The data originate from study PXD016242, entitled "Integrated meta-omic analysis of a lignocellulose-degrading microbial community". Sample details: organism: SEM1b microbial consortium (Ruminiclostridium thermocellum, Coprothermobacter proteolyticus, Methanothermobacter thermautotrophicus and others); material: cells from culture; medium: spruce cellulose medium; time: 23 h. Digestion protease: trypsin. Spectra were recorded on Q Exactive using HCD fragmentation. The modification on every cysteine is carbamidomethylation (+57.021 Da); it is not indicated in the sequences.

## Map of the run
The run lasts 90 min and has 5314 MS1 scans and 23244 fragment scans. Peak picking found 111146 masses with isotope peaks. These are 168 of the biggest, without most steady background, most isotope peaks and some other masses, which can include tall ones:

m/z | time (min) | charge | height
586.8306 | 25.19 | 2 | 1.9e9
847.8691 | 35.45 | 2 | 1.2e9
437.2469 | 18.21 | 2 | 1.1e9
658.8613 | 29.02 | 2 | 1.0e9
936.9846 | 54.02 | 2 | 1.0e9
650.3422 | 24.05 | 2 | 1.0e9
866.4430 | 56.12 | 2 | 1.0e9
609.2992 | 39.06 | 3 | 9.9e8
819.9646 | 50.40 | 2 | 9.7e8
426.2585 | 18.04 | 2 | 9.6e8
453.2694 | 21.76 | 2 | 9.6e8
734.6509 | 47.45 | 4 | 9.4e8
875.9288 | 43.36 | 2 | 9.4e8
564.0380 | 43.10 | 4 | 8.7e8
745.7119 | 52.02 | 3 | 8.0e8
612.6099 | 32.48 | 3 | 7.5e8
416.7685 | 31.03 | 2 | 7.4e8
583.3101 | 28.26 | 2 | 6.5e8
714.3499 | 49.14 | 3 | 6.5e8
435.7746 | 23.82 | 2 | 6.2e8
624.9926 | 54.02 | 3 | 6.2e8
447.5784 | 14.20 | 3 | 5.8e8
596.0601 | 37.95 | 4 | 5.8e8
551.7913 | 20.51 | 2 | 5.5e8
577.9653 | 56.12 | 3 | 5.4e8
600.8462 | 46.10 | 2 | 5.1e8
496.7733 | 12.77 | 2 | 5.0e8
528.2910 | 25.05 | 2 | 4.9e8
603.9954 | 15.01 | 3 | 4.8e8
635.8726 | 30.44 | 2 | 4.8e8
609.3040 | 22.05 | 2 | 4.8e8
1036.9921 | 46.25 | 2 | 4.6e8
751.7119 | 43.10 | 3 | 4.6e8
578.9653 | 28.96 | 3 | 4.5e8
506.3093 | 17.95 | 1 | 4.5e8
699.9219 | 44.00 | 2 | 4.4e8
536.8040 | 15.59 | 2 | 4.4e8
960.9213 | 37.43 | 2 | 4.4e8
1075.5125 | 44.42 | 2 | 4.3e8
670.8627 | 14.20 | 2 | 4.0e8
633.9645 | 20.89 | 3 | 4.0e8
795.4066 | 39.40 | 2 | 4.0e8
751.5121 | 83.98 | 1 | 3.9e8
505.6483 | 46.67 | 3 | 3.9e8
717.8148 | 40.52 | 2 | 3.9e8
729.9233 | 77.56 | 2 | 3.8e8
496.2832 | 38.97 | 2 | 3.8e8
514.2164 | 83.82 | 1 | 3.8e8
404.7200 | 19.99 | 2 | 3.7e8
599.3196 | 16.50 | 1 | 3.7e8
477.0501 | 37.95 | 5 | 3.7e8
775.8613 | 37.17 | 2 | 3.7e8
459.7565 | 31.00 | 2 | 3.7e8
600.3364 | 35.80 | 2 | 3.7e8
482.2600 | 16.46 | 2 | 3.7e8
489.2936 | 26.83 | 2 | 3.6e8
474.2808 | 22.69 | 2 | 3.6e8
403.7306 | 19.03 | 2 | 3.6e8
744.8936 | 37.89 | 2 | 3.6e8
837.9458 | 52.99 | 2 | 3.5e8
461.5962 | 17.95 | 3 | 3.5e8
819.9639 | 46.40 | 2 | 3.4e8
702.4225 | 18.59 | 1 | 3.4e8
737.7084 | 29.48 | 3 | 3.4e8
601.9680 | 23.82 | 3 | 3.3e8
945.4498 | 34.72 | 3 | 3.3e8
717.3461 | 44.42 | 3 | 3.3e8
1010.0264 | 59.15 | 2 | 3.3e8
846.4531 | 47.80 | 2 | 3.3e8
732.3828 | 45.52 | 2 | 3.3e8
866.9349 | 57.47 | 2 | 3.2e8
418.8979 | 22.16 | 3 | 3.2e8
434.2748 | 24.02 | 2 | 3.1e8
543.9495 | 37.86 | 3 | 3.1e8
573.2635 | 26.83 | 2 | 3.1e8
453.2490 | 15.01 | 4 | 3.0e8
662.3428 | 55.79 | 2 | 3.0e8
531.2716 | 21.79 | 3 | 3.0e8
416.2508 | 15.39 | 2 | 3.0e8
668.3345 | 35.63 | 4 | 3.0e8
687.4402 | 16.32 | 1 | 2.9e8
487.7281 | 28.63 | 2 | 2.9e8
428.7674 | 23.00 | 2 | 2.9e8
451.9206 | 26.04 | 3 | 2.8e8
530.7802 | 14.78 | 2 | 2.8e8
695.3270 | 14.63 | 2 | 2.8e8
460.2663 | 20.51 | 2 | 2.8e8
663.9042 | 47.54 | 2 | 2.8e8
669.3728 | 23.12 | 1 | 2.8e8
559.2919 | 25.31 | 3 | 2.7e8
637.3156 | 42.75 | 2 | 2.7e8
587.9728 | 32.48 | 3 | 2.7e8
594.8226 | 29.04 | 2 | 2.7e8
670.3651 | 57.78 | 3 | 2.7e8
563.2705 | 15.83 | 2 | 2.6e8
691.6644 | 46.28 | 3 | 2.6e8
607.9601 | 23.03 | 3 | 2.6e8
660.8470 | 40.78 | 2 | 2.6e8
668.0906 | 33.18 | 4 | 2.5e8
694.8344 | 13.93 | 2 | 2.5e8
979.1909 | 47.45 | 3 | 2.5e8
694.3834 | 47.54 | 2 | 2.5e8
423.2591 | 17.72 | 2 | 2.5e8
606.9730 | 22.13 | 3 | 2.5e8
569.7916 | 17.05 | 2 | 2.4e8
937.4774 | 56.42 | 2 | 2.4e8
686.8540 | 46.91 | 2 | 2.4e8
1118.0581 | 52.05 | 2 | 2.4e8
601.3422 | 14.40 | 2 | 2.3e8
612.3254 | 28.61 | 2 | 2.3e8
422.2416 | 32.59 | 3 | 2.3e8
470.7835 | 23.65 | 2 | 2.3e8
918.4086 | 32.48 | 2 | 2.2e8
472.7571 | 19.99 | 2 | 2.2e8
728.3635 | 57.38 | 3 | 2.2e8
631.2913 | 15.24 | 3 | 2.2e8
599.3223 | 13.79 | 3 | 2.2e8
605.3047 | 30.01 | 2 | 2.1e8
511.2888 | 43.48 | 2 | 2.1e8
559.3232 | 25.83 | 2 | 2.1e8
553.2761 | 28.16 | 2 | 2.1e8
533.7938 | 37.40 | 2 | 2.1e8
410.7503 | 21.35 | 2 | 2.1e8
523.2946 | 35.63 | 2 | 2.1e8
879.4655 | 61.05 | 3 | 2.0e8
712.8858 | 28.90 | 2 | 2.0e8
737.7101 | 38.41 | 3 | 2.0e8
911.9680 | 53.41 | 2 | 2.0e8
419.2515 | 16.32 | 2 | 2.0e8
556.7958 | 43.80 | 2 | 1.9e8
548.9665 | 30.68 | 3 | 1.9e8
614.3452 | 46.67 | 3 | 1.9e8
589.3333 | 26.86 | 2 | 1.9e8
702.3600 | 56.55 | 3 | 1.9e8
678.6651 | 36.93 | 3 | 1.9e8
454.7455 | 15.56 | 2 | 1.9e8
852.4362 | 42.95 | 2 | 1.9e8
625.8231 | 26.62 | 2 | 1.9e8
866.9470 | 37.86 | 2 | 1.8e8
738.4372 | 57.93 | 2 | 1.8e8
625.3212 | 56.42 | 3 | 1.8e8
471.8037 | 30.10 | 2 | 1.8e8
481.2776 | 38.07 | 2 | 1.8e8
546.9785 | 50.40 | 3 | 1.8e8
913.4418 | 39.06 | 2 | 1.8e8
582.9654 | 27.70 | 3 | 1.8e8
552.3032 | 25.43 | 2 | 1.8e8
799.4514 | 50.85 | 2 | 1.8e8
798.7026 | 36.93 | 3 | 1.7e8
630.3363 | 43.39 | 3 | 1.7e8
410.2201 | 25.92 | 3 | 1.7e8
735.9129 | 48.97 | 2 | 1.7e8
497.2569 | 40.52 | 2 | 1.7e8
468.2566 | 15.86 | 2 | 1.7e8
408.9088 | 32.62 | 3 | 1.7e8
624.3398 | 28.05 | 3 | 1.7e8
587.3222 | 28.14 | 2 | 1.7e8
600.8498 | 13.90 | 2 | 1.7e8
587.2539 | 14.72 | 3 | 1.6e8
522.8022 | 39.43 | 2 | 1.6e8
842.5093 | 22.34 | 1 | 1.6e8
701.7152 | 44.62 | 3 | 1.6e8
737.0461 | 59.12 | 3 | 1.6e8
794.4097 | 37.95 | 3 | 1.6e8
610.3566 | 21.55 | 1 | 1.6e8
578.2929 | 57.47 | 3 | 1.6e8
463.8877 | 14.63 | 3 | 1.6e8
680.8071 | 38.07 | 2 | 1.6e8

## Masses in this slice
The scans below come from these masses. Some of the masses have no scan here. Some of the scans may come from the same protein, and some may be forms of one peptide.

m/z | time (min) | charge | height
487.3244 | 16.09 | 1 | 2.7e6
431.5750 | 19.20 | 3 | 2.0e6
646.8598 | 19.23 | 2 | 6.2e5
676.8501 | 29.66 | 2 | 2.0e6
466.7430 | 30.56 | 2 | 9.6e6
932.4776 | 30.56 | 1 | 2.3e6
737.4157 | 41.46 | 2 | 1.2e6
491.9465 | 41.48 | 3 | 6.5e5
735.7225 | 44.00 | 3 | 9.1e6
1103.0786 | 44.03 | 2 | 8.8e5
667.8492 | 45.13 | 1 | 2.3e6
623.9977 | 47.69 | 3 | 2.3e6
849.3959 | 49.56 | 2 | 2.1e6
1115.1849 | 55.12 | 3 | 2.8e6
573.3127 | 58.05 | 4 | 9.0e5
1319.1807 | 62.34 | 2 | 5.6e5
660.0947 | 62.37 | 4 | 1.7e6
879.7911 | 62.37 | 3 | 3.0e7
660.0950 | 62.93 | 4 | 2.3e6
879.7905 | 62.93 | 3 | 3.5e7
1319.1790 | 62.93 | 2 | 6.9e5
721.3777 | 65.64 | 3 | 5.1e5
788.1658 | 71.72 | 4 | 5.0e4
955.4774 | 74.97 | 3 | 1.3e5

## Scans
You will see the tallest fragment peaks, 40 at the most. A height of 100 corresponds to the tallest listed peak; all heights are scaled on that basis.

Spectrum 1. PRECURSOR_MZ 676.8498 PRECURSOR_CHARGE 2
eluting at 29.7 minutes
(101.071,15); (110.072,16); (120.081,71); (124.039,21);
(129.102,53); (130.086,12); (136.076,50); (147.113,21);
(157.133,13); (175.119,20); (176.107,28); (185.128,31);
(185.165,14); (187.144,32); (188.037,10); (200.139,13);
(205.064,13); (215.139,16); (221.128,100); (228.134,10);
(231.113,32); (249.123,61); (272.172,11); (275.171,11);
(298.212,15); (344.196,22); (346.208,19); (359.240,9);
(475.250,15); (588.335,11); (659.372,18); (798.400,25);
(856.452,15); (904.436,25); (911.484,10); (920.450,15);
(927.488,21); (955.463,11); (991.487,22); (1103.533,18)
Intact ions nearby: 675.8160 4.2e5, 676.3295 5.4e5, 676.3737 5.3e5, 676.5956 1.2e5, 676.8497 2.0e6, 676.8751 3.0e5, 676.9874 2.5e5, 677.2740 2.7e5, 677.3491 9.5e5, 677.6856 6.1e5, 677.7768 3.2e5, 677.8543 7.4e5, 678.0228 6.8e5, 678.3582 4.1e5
Best candidate: FTIANM(+15.99)AIEAGAK
Estimated confidence: 99%
From: 3-isopropylmalate dehydratase large subunit (leuC, L7VPK0, Thermoclostridium stercorarium)
Labelled peaks: F immonium = 120.081, y1-H2O = 129.102, y1-NH3 = 130.086, y1 = 147.113, int(IA-CO) = 157.133, int(IA) = 185.128, int(TI-CO) = 187.144, y2-H2O = 200.139, int(TI) = 215.139, a2 = 221.128, b2-H2O = 231.113, b2 = 249.123, y3 = 275.171, b3-H2O = 344.196, y4 = 346.208, y5 = 475.250, y6 = 588.335, y7 = 659.372, y9-CH4SO = 856.452, y9 = 920.450, y10-CH4SO = 927.488, y10 = 991.487

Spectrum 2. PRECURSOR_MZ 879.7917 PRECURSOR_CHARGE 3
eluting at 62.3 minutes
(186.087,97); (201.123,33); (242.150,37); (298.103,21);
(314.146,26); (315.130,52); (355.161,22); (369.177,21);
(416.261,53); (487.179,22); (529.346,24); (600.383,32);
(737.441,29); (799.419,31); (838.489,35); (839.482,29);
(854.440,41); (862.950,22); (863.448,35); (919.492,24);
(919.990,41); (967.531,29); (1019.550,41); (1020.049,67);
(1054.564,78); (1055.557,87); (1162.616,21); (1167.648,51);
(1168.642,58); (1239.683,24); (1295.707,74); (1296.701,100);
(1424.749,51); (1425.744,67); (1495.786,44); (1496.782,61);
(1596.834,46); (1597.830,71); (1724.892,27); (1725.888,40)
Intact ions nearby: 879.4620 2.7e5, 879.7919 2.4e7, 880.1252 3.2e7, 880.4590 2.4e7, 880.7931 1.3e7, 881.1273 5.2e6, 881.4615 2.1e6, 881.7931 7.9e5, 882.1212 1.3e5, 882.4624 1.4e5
Best candidate: NAQDGISLIQTAEGALDEAHAILQR selected as M+3
Estimated confidence: 45%
Close rivals: NAQ(+0.98)DGISLIQTAEGALDEAHAILQR selected as M+2 40%
Either deamidation, or the instrument picked a heavier isotope.
From: Flagellin (SAMN05660923_00219, A0A1H2QU08, Tepidimicrobium xylanilyticum)
Labelled peaks for the leading candidate: b2 = 186.087, b3 = 314.146, y3 = 416.261, y4 = 529.346, y5 = 600.383, y6 = 737.441

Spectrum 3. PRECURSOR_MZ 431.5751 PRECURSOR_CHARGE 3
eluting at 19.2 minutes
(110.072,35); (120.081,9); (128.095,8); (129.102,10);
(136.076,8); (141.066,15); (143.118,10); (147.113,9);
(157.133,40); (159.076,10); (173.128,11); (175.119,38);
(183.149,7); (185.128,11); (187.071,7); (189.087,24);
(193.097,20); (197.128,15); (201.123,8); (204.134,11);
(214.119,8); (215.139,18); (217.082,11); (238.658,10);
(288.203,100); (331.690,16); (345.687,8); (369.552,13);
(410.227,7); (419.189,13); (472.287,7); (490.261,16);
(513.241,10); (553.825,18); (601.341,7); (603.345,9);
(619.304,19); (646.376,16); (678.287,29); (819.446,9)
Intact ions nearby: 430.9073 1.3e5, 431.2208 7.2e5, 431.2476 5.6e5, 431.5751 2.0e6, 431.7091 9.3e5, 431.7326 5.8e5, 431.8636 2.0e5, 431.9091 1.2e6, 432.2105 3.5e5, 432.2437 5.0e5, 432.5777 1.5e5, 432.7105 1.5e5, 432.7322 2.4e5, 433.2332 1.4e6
Best candidate: ADHRPILSDLR
Estimated confidence: 99%
From: Replicative DNA helicase (dnaB, F4LV64, Tepidanaerobacter acetatoxydans)
Labelled peaks: H immonium = 110.072, a2 = 159.076, y1 = 175.119, b2 = 187.071, y2 = 288.203, b6^2 = 345.687, y9^3 = 369.552, y4 = 490.261, y9^2 = 553.825, y5 = 603.345

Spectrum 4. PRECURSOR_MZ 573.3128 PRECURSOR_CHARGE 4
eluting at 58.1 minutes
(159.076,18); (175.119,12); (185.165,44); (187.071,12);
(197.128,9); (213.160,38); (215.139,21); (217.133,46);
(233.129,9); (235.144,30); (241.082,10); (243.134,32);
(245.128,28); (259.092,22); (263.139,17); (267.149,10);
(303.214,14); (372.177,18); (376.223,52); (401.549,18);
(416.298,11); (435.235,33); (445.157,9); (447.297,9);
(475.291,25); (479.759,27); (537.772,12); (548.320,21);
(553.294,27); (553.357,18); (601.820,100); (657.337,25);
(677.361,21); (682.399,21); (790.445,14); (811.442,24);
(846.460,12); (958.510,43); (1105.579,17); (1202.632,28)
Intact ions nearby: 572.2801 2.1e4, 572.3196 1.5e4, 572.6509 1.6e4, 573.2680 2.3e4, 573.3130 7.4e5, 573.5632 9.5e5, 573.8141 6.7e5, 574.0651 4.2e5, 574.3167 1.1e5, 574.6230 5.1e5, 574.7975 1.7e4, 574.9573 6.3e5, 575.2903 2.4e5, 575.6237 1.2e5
Best candidate: VLYVIEELEPFFEEHIRK
Estimated confidence: 99%
From: Indolepyruvate oxidoreductase subunit IorA (Cthe_0613, A3DD19, Acetivibrio thermocellus)
Labelled peaks: a2 = 185.165, b2 = 213.160, int(IE-CO) = 215.139, int(PF-CO) = 217.133, int(YV-CO) = 235.144, int(EE-H2O) = 241.082, int(IE) = 243.134, int(PF) = 245.128, int(EE) = 259.092, int(YV) = 263.139, y2 = 303.214, int(IEE) = 372.177, b3 = 376.223, y9^3 = 401.549, y3 = 416.298, a4 = 447.297, b4 = 475.291, y7^2 = 479.759, y8^2 = 553.294, y4 = 553.357, y9^2 = 601.820, y10-H2O^2 = 657.337, y5 = 682.399, y6 = 811.442, b7 = 846.460, y7 = 958.510, y8 = 1105.579, y9 = 1202.632

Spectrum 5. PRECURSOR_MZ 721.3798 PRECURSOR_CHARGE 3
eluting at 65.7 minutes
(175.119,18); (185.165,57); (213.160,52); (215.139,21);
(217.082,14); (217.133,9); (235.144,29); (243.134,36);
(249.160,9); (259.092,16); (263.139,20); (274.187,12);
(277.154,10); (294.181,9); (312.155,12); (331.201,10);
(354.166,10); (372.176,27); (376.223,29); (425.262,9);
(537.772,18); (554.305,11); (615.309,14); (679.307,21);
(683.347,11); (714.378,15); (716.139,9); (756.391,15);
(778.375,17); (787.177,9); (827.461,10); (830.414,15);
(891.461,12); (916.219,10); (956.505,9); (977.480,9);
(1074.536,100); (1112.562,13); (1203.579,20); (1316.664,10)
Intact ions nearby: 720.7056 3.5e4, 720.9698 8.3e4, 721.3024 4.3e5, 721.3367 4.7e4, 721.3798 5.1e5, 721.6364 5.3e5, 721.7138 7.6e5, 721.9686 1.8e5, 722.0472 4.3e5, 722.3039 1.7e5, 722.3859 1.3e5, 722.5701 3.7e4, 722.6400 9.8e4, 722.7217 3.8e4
Relative to scan 4, this peptide measures about 128.10 Da lighter. Recurring here: scan 4's b2 and b3. Moved by the same mass: that scan's y4 to 425.262 (y3 here), y5 to 554.305 (y4 here), y6 to 683.347 (y5 here), y7 to 830.414 (y6 here), y8 to 977.480 (y7 here).
Best candidate: VLYVIEELEPFFEEHIR
Estimated confidence: 99%
From: Indolepyruvate oxidoreductase subunit IorA (Cthe_0613, A3DD19, Acetivibrio thermocellus)
Labelled peaks: y1 = 175.119, a2 = 185.165, b2 = 213.160, int(IE-CO) = 215.139, int(YV-CO) = 235.144, int(IE) = 243.134, int(LY-CO) = 249.160, int(EE) = 259.092, int(YV) = 263.139, int(LY) = 277.154, int(IEE-H2O) = 354.166, int(IEE) = 372.176, b3 = 376.223, y3 = 425.262, y8^2 = 537.772, y4 = 554.305, y5 = 683.347, y6 = 830.414, y7 = 977.480, y8 = 1074.536, y9 = 1203.579, y10 = 1316.664

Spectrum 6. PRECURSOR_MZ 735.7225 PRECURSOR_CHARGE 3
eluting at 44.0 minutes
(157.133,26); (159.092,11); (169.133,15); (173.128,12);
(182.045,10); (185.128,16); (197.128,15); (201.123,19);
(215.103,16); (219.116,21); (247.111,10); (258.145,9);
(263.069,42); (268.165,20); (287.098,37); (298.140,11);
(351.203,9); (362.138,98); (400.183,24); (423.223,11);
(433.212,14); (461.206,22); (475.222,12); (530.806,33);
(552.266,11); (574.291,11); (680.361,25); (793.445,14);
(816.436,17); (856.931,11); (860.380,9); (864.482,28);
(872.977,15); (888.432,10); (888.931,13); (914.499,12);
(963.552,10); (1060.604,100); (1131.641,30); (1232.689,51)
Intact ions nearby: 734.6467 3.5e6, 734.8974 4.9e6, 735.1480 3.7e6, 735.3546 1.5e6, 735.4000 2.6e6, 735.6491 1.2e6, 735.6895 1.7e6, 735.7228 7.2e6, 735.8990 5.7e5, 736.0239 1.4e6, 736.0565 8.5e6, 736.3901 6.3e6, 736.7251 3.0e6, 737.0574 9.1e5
Best candidate: VDM(+15.99)VLGNDITAPVAIKEFEK
Estimated confidence: 99%
From: 3-isopropylmalate dehydratase large subunit (leuC, L7VPK0, Thermoclostridium stercorarium)
Labelled peaks: int(AI-CO) = 157.133, int(PV-CO) = 169.133, int(AI) = 185.128, int(PV) = 197.128, b2 = 215.103, int(M(+15.99)V-CO) = 219.116, int(M(+15.99)V) = 247.111, y2-H2O = 258.145, int(DM(+15.99)) = 263.069, int(APV) = 268.165, int(GND) = 287.098, b3-CH4SO = 298.140, b3 = 362.138, int(LGND) = 400.183, y3 = 423.223, a4 = 433.212, b4 = 461.206, int(DM(+15.99)VL) = 475.222, y9^2 = 530.806, y4 = 552.266, b5 = 574.291, y5 = 680.361, y6 = 793.445, y15^2 = 816.436, b8 = 860.380, y7 = 864.482, y16^2 = 872.977, y8 = 963.552, y9 = 1060.604, y10 = 1131.641, y11 = 1232.689

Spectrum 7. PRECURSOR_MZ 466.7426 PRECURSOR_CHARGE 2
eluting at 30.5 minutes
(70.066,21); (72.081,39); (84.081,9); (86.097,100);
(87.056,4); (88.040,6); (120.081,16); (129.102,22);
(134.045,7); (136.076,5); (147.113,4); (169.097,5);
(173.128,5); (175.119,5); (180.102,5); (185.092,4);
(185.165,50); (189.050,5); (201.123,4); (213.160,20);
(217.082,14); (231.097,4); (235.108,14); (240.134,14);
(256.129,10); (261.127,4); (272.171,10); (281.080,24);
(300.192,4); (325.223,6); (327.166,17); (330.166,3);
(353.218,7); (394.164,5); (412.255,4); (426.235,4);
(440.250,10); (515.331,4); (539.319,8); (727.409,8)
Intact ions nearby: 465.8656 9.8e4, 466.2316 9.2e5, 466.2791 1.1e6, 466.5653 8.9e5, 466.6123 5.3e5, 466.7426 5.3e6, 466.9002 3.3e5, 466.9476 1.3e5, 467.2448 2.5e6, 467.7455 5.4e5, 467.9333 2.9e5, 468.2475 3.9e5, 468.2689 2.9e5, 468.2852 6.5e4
Best candidate: IVSPAAIM(+15.99)D
Estimated confidence: 99%
From: 3-isopropylmalate dehydratase large subunit (leuC, L7VPK0, Thermoclostridium stercorarium)
Labelled peaks: P immonium = 70.066, V immonium = 72.081, L/I immonium = 86.097, D immonium = 88.040, y1 = 134.045, int(PA) = 169.097, int(SP) = 185.092, a2 = 185.165, b2 = 213.160, y2-CH4SO = 217.082, int(PAA) = 240.134, int(SPA) = 256.129, int(IM(+15.99)) = 261.127, y2 = 281.080, b3 = 300.192, int(SPAA) = 327.166, y3-CH4SO = 330.166, int(PAAI) = 353.218, y3 = 394.164, b6 = 539.319

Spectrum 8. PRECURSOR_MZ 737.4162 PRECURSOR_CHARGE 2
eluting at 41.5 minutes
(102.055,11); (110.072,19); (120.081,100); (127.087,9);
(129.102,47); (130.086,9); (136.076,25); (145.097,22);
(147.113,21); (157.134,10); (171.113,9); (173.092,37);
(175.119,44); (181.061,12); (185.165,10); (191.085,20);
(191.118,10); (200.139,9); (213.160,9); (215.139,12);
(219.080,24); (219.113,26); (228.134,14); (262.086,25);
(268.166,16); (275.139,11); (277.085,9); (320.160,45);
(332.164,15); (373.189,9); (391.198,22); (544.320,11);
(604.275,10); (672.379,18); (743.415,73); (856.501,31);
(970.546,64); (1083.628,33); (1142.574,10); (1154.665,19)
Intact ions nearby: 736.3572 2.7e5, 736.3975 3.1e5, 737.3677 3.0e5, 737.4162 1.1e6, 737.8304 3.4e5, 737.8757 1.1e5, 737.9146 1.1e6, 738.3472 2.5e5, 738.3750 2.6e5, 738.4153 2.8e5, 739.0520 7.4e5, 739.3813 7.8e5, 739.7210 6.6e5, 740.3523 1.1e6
Best candidate: TAFALNIAQNAAIR
Estimated confidence: 99%
From: Replicative DNA helicase (dnaB, F4LV64, Tepidanaerobacter acetatoxydans)
Labelled peaks: F immonium = 120.081, a2 = 145.097, b2 = 173.092, y1 = 175.119, int(AF-CO) = 191.118, int(LN-CO) = 200.139, int(AF) = 219.113, int(LN) = 228.134, b3 = 320.160, b4-H2O = 373.189, b4 = 391.198, y5 = 544.320, y6 = 672.379, y7 = 743.415, y8 = 856.501, y9 = 970.546, y10 = 1083.628, y11 = 1154.665

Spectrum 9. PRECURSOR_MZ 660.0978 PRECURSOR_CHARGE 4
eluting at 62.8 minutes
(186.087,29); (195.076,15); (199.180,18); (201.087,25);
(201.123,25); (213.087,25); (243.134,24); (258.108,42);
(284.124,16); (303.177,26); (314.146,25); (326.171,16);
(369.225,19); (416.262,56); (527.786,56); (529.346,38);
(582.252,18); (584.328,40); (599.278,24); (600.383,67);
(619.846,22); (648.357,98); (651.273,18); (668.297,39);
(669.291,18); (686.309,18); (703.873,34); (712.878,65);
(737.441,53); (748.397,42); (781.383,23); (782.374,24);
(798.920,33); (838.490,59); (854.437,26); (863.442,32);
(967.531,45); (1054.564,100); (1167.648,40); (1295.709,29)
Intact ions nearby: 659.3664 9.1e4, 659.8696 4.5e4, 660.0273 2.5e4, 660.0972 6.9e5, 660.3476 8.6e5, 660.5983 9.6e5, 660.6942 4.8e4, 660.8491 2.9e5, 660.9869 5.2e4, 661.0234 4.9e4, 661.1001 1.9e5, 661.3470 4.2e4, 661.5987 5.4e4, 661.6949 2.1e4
Best candidate: NAQDGISLIQTAEGALDEAHAILQR selected as M+3
Estimated confidence: 90%
From: Flagellin (SAMN05660923_00219, A0A1H2QU08, Tepidimicrobium xylanilyticum)
Labelled peaks: b2 = 186.087, int(AEG) = 258.108, y2 = 303.177, b3 = 314.146, y6^2 = 369.225, y3 = 416.262, y4 = 529.346, b6-NH3 = 582.252, b6 = 599.278, y5 = 600.383, b7-H2O = 668.297, b7 = 686.309, y6 = 737.441, b8-H2O = 781.383, b8-NH3 = 782.374

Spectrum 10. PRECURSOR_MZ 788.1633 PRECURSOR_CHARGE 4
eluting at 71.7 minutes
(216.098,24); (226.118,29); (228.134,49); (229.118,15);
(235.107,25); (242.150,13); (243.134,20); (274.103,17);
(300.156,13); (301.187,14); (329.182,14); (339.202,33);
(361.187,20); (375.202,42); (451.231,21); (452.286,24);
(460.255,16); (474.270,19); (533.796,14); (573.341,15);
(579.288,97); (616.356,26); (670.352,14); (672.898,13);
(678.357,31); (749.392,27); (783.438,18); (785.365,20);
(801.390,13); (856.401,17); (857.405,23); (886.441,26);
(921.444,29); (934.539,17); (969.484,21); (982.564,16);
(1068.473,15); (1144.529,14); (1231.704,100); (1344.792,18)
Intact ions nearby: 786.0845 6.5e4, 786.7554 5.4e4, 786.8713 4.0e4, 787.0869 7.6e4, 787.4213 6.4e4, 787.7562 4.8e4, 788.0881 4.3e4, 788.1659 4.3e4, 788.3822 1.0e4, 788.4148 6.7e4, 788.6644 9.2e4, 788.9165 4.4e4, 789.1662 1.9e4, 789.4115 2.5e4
Best candidate: not identified

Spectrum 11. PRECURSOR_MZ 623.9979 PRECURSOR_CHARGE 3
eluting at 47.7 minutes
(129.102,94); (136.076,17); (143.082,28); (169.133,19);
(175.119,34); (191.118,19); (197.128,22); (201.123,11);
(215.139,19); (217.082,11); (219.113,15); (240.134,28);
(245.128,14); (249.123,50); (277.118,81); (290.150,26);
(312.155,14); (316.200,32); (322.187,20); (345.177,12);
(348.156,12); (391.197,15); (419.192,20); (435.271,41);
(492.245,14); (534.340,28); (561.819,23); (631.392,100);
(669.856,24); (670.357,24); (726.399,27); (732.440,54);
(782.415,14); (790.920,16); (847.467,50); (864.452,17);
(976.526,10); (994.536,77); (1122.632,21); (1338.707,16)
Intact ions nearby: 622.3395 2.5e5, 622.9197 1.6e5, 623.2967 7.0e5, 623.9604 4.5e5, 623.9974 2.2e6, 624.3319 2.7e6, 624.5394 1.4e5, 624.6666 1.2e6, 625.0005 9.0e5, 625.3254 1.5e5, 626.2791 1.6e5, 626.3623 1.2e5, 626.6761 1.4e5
Best candidate: AAFEISEKFDTPVIFR
Estimated confidence: 99%
From: Indolepyruvate oxidoreductase subunit IorA (Cthe_0613, A3DD19, Acetivibrio thermocellus)
Labelled peaks: b2 = 143.082, int(PV-CO) = 169.133, y1 = 175.119, int(AF-CO) = 191.118, int(PV) = 197.128, int(IS) = 201.123, int(SE) = 217.082, int(AF) = 219.113, int(FE-CO) = 249.123, int(FE) = 277.118, b3 = 290.150, y5^2 = 316.200, y2 = 322.187, int(SEK) = 345.177, int(AFE) = 348.156, a4 = 391.197, b4 = 419.192, y3 = 435.271, int(SEKF) = 492.245, y4 = 534.340, y9^2 = 561.819, y5 = 631.392, y11^2 = 669.856, y11^2 13C = 670.357, y12^2 = 726.399, y6 = 732.440, y13^2 = 790.920, y7 = 847.467, y14^2 = 864.452, y8-H2O = 976.526, y8 = 994.536, y9 = 1122.632, y11 = 1338.707

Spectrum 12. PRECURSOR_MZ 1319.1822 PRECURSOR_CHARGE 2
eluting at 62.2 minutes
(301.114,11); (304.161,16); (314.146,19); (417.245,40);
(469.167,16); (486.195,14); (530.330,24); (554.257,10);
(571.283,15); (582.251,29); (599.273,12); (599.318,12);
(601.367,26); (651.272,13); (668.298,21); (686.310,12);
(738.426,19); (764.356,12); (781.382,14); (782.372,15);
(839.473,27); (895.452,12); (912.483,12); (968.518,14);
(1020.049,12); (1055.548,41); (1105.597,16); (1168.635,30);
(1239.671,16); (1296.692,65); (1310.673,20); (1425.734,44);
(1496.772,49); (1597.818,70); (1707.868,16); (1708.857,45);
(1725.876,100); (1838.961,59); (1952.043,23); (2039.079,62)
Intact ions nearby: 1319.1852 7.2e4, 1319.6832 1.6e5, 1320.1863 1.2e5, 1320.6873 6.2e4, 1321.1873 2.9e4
Best candidate: NAQDGISLIQTAEGALDEAHAILQ(+0.98)R selected as M+2
Estimated confidence: 90%
From: Flagellin (SAMN05660923_00219, A0A1H2QU08, Tepidimicrobium xylanilyticum)
Labelled peaks: int(QDG) = 301.114, y2 = 304.161, b3 = 314.146, y3 = 417.245, b5-NH3 = 469.167, b5 = 486.195, y4 = 530.330, a6 = 571.283, b6-NH3 = 582.251, b6 = 599.273, y5 = 601.367, b7-H2O = 668.298, b7 = 686.310, y6 = 738.426, b8-H2O = 781.382, b8-NH3 = 782.372, b9-NH3 = 895.452, b9 = 912.483

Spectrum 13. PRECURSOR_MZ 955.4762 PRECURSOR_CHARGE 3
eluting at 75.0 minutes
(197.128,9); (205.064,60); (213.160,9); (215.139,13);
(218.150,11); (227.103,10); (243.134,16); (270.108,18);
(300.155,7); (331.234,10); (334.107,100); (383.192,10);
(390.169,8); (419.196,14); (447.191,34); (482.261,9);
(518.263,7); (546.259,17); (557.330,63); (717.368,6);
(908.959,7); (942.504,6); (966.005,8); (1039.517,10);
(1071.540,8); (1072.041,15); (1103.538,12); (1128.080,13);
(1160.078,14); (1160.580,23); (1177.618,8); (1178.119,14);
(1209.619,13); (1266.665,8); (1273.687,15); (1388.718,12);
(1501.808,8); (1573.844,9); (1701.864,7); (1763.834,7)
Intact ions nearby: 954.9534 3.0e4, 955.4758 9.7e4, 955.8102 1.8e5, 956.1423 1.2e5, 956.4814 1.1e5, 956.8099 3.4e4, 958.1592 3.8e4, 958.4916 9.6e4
Best candidate: M(+15.99)GEIVIEM(+15.99)LDEAIDAFINRDPEIAK
Estimated confidence: 99%
From: Phosphate transport system regulatory protein PhoU, putative (COPRO5265_0559, B5Y817, Coprothermobacter proteolyticus)
Labelled peaks: b2 = 205.064, int(IV) = 213.160, int(EI-CO) = 215.139, y2 = 218.150, int(PE) = 227.103, int(EI) = 243.134, b3-CH4SO = 270.108, int(GEI) = 300.155, y3 = 331.234, b3 = 334.107, b4-CH4SO = 383.192, int(IEM(+15.99)) = 390.169, a4 = 419.196, b4 = 447.191, b5-CH4SO = 482.261, a5 = 518.263, b5 = 546.259, y5 = 557.330, y16^2 = 908.959, y8 = 942.504, y19-CH4SO^2 = 1071.540, y19-CH4SO^2 13C = 1072.041, y19^2 = 1103.538, y20-CH4SO^2 = 1128.080, y20^2 = 1160.078, y20^2 13C = 1160.580, y21-CH4SO^2 = 1177.618, y21-CH4SO^2 13C = 1178.119, y21^2 = 1209.619, y11 = 1273.687, y12 = 1388.718, y13 = 1501.808

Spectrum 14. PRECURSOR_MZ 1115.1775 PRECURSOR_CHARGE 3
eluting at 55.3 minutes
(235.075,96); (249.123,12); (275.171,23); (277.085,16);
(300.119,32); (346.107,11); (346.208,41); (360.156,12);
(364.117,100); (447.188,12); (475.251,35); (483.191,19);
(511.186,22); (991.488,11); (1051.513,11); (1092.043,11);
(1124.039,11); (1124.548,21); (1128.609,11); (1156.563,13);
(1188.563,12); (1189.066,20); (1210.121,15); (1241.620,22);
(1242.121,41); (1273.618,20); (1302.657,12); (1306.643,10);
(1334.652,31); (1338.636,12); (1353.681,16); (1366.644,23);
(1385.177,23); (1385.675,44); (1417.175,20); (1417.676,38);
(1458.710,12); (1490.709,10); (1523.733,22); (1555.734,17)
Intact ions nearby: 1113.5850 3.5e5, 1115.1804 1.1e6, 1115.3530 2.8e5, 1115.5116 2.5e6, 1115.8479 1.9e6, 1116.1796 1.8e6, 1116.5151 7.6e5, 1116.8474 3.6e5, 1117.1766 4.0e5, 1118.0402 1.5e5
Best candidate: SM(+15.99)EFTGEGLEFLTMDDRFTIANM(+31.99)AIEAGAK
Estimated confidence: 25%
Close rivals: SM(+15.99)EFTGEGLEFLTM(+31.99)DDRFTIANMAIEAGAK 10%
Localization is not certain.
From: 3-isopropylmalate dehydratase large subunit (leuC, L7VPK0, Thermoclostridium stercorarium), if the peptide is right
Labelled peaks for the leading candidate: b2 = 235.075, int(FT) = 249.123, y3 = 275.171, int(M(+15.99)E) = 277.085, b3-CH4SO = 300.119, b3-H2O = 346.107, y4 = 346.208, b3 = 364.117, b4-CH4SO = 447.188, y5 = 475.251, a4 = 483.191, b4 = 511.186, y20^2 = 1124.039, y20^2 13C = 1124.548, y21^2 = 1188.563, y21^2 13C = 1189.066, y23^2 = 1273.618, y25^2 = 1366.644, y26^2 = 1417.175, y26^2 13C = 1417.676, y27^2 = 1490.709

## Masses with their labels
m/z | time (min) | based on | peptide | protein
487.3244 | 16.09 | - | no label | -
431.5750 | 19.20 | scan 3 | ADHRPILSDLR | dnaB
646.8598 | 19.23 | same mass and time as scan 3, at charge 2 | ADHRPILSDLR | dnaB
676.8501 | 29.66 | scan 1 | FTIANM(+15.99)AIEAGAK | leuC
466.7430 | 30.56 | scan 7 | IVSPAAIM(+15.99)D | leuC
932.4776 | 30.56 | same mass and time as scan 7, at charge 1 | IVSPAAIM(+15.99)D | leuC
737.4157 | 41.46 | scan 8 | TAFALNIAQNAAIR | dnaB
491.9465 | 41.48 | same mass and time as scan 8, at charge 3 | TAFALNIAQNAAIR | dnaB
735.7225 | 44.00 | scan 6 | VDM(+15.99)VLGNDITAPVAIKEFEK | leuC
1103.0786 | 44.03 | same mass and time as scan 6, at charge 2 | VDM(+15.99)VLGNDITAPVAIKEFEK | leuC
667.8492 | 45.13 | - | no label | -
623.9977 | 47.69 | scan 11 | AAFEISEKFDTPVIFR | Indolepyruvate oxidoreductase subunit IorA (A3DD19)
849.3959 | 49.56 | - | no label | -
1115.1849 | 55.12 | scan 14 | SM(+15.99)EFTGEGLEFLTMDDRFTIANM(+31.99)AIEAGAK (only a guess) | leuC, if the peptide is right
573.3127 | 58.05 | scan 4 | VLYVIEELEPFFEEHIRK | Indolepyruvate oxidoreductase subunit IorA (A3DD19)
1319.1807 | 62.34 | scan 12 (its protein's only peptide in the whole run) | NAQDGISLIQTAEGALDEAHAILQ(+0.98)R selected as M+2 | Flagellin (A0A1H2QU08) (rests on one peptide)
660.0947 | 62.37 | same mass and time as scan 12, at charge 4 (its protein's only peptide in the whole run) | NAQDGISLIQTAEGALDEAHAILQ(+0.98)R selected as M+2 | Flagellin (A0A1H2QU08) (rests on one peptide)
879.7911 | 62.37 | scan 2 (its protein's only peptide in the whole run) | NAQDGISLIQTAEGALDEAHAILQR selected as M+3 (uncertain) | Flagellin (A0A1H2QU08) (rests on one peptide)
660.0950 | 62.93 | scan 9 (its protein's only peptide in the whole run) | NAQDGISLIQTAEGALDEAHAILQR selected as M+3 | Flagellin (A0A1H2QU08) (rests on one peptide)
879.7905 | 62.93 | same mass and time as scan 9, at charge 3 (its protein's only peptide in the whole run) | NAQDGISLIQTAEGALDEAHAILQR selected as M+3 | Flagellin (A0A1H2QU08) (rests on one peptide)
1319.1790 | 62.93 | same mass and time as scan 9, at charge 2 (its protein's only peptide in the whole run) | NAQDGISLIQTAEGALDEAHAILQR selected as M+3 | Flagellin (A0A1H2QU08) (rests on one peptide)
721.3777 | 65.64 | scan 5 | VLYVIEELEPFFEEHIR | Indolepyruvate oxidoreductase subunit IorA (A3DD19)
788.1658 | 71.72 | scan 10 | no label | -
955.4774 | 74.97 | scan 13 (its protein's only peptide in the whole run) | M(+15.99)GEIVIEM(+15.99)LDEAIDAFINRDPEIAK | Phosphate transport system regulatory protein PhoU, putative (B5Y817) (rests on one peptide)

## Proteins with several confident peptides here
- Scans 1, 6 and 7: 3 peptides of 3-isopropylmalate dehydratase large subunit (leuC, L7VPK0, Thermoclostridium stercorarium). These scans cover residues 29-48, 212-224 and 413-421 of its 421 residues. Scan 14 may belong here too.
- Scans 3 and 8: 2 peptides of Replicative DNA helicase (dnaB, F4LV64, Tepidanaerobacter acetatoxydans). These scans cover residues 214-227 and 367-377 of its 446 residues.
- Scans 4, 5 and 11: 3 peptides of Indolepyruvate oxidoreductase subunit IorA (Cthe_0613, A3DD19, Acetivibrio thermocellus). These scans cover residues 165-180 and 296-313 of its 601 residues.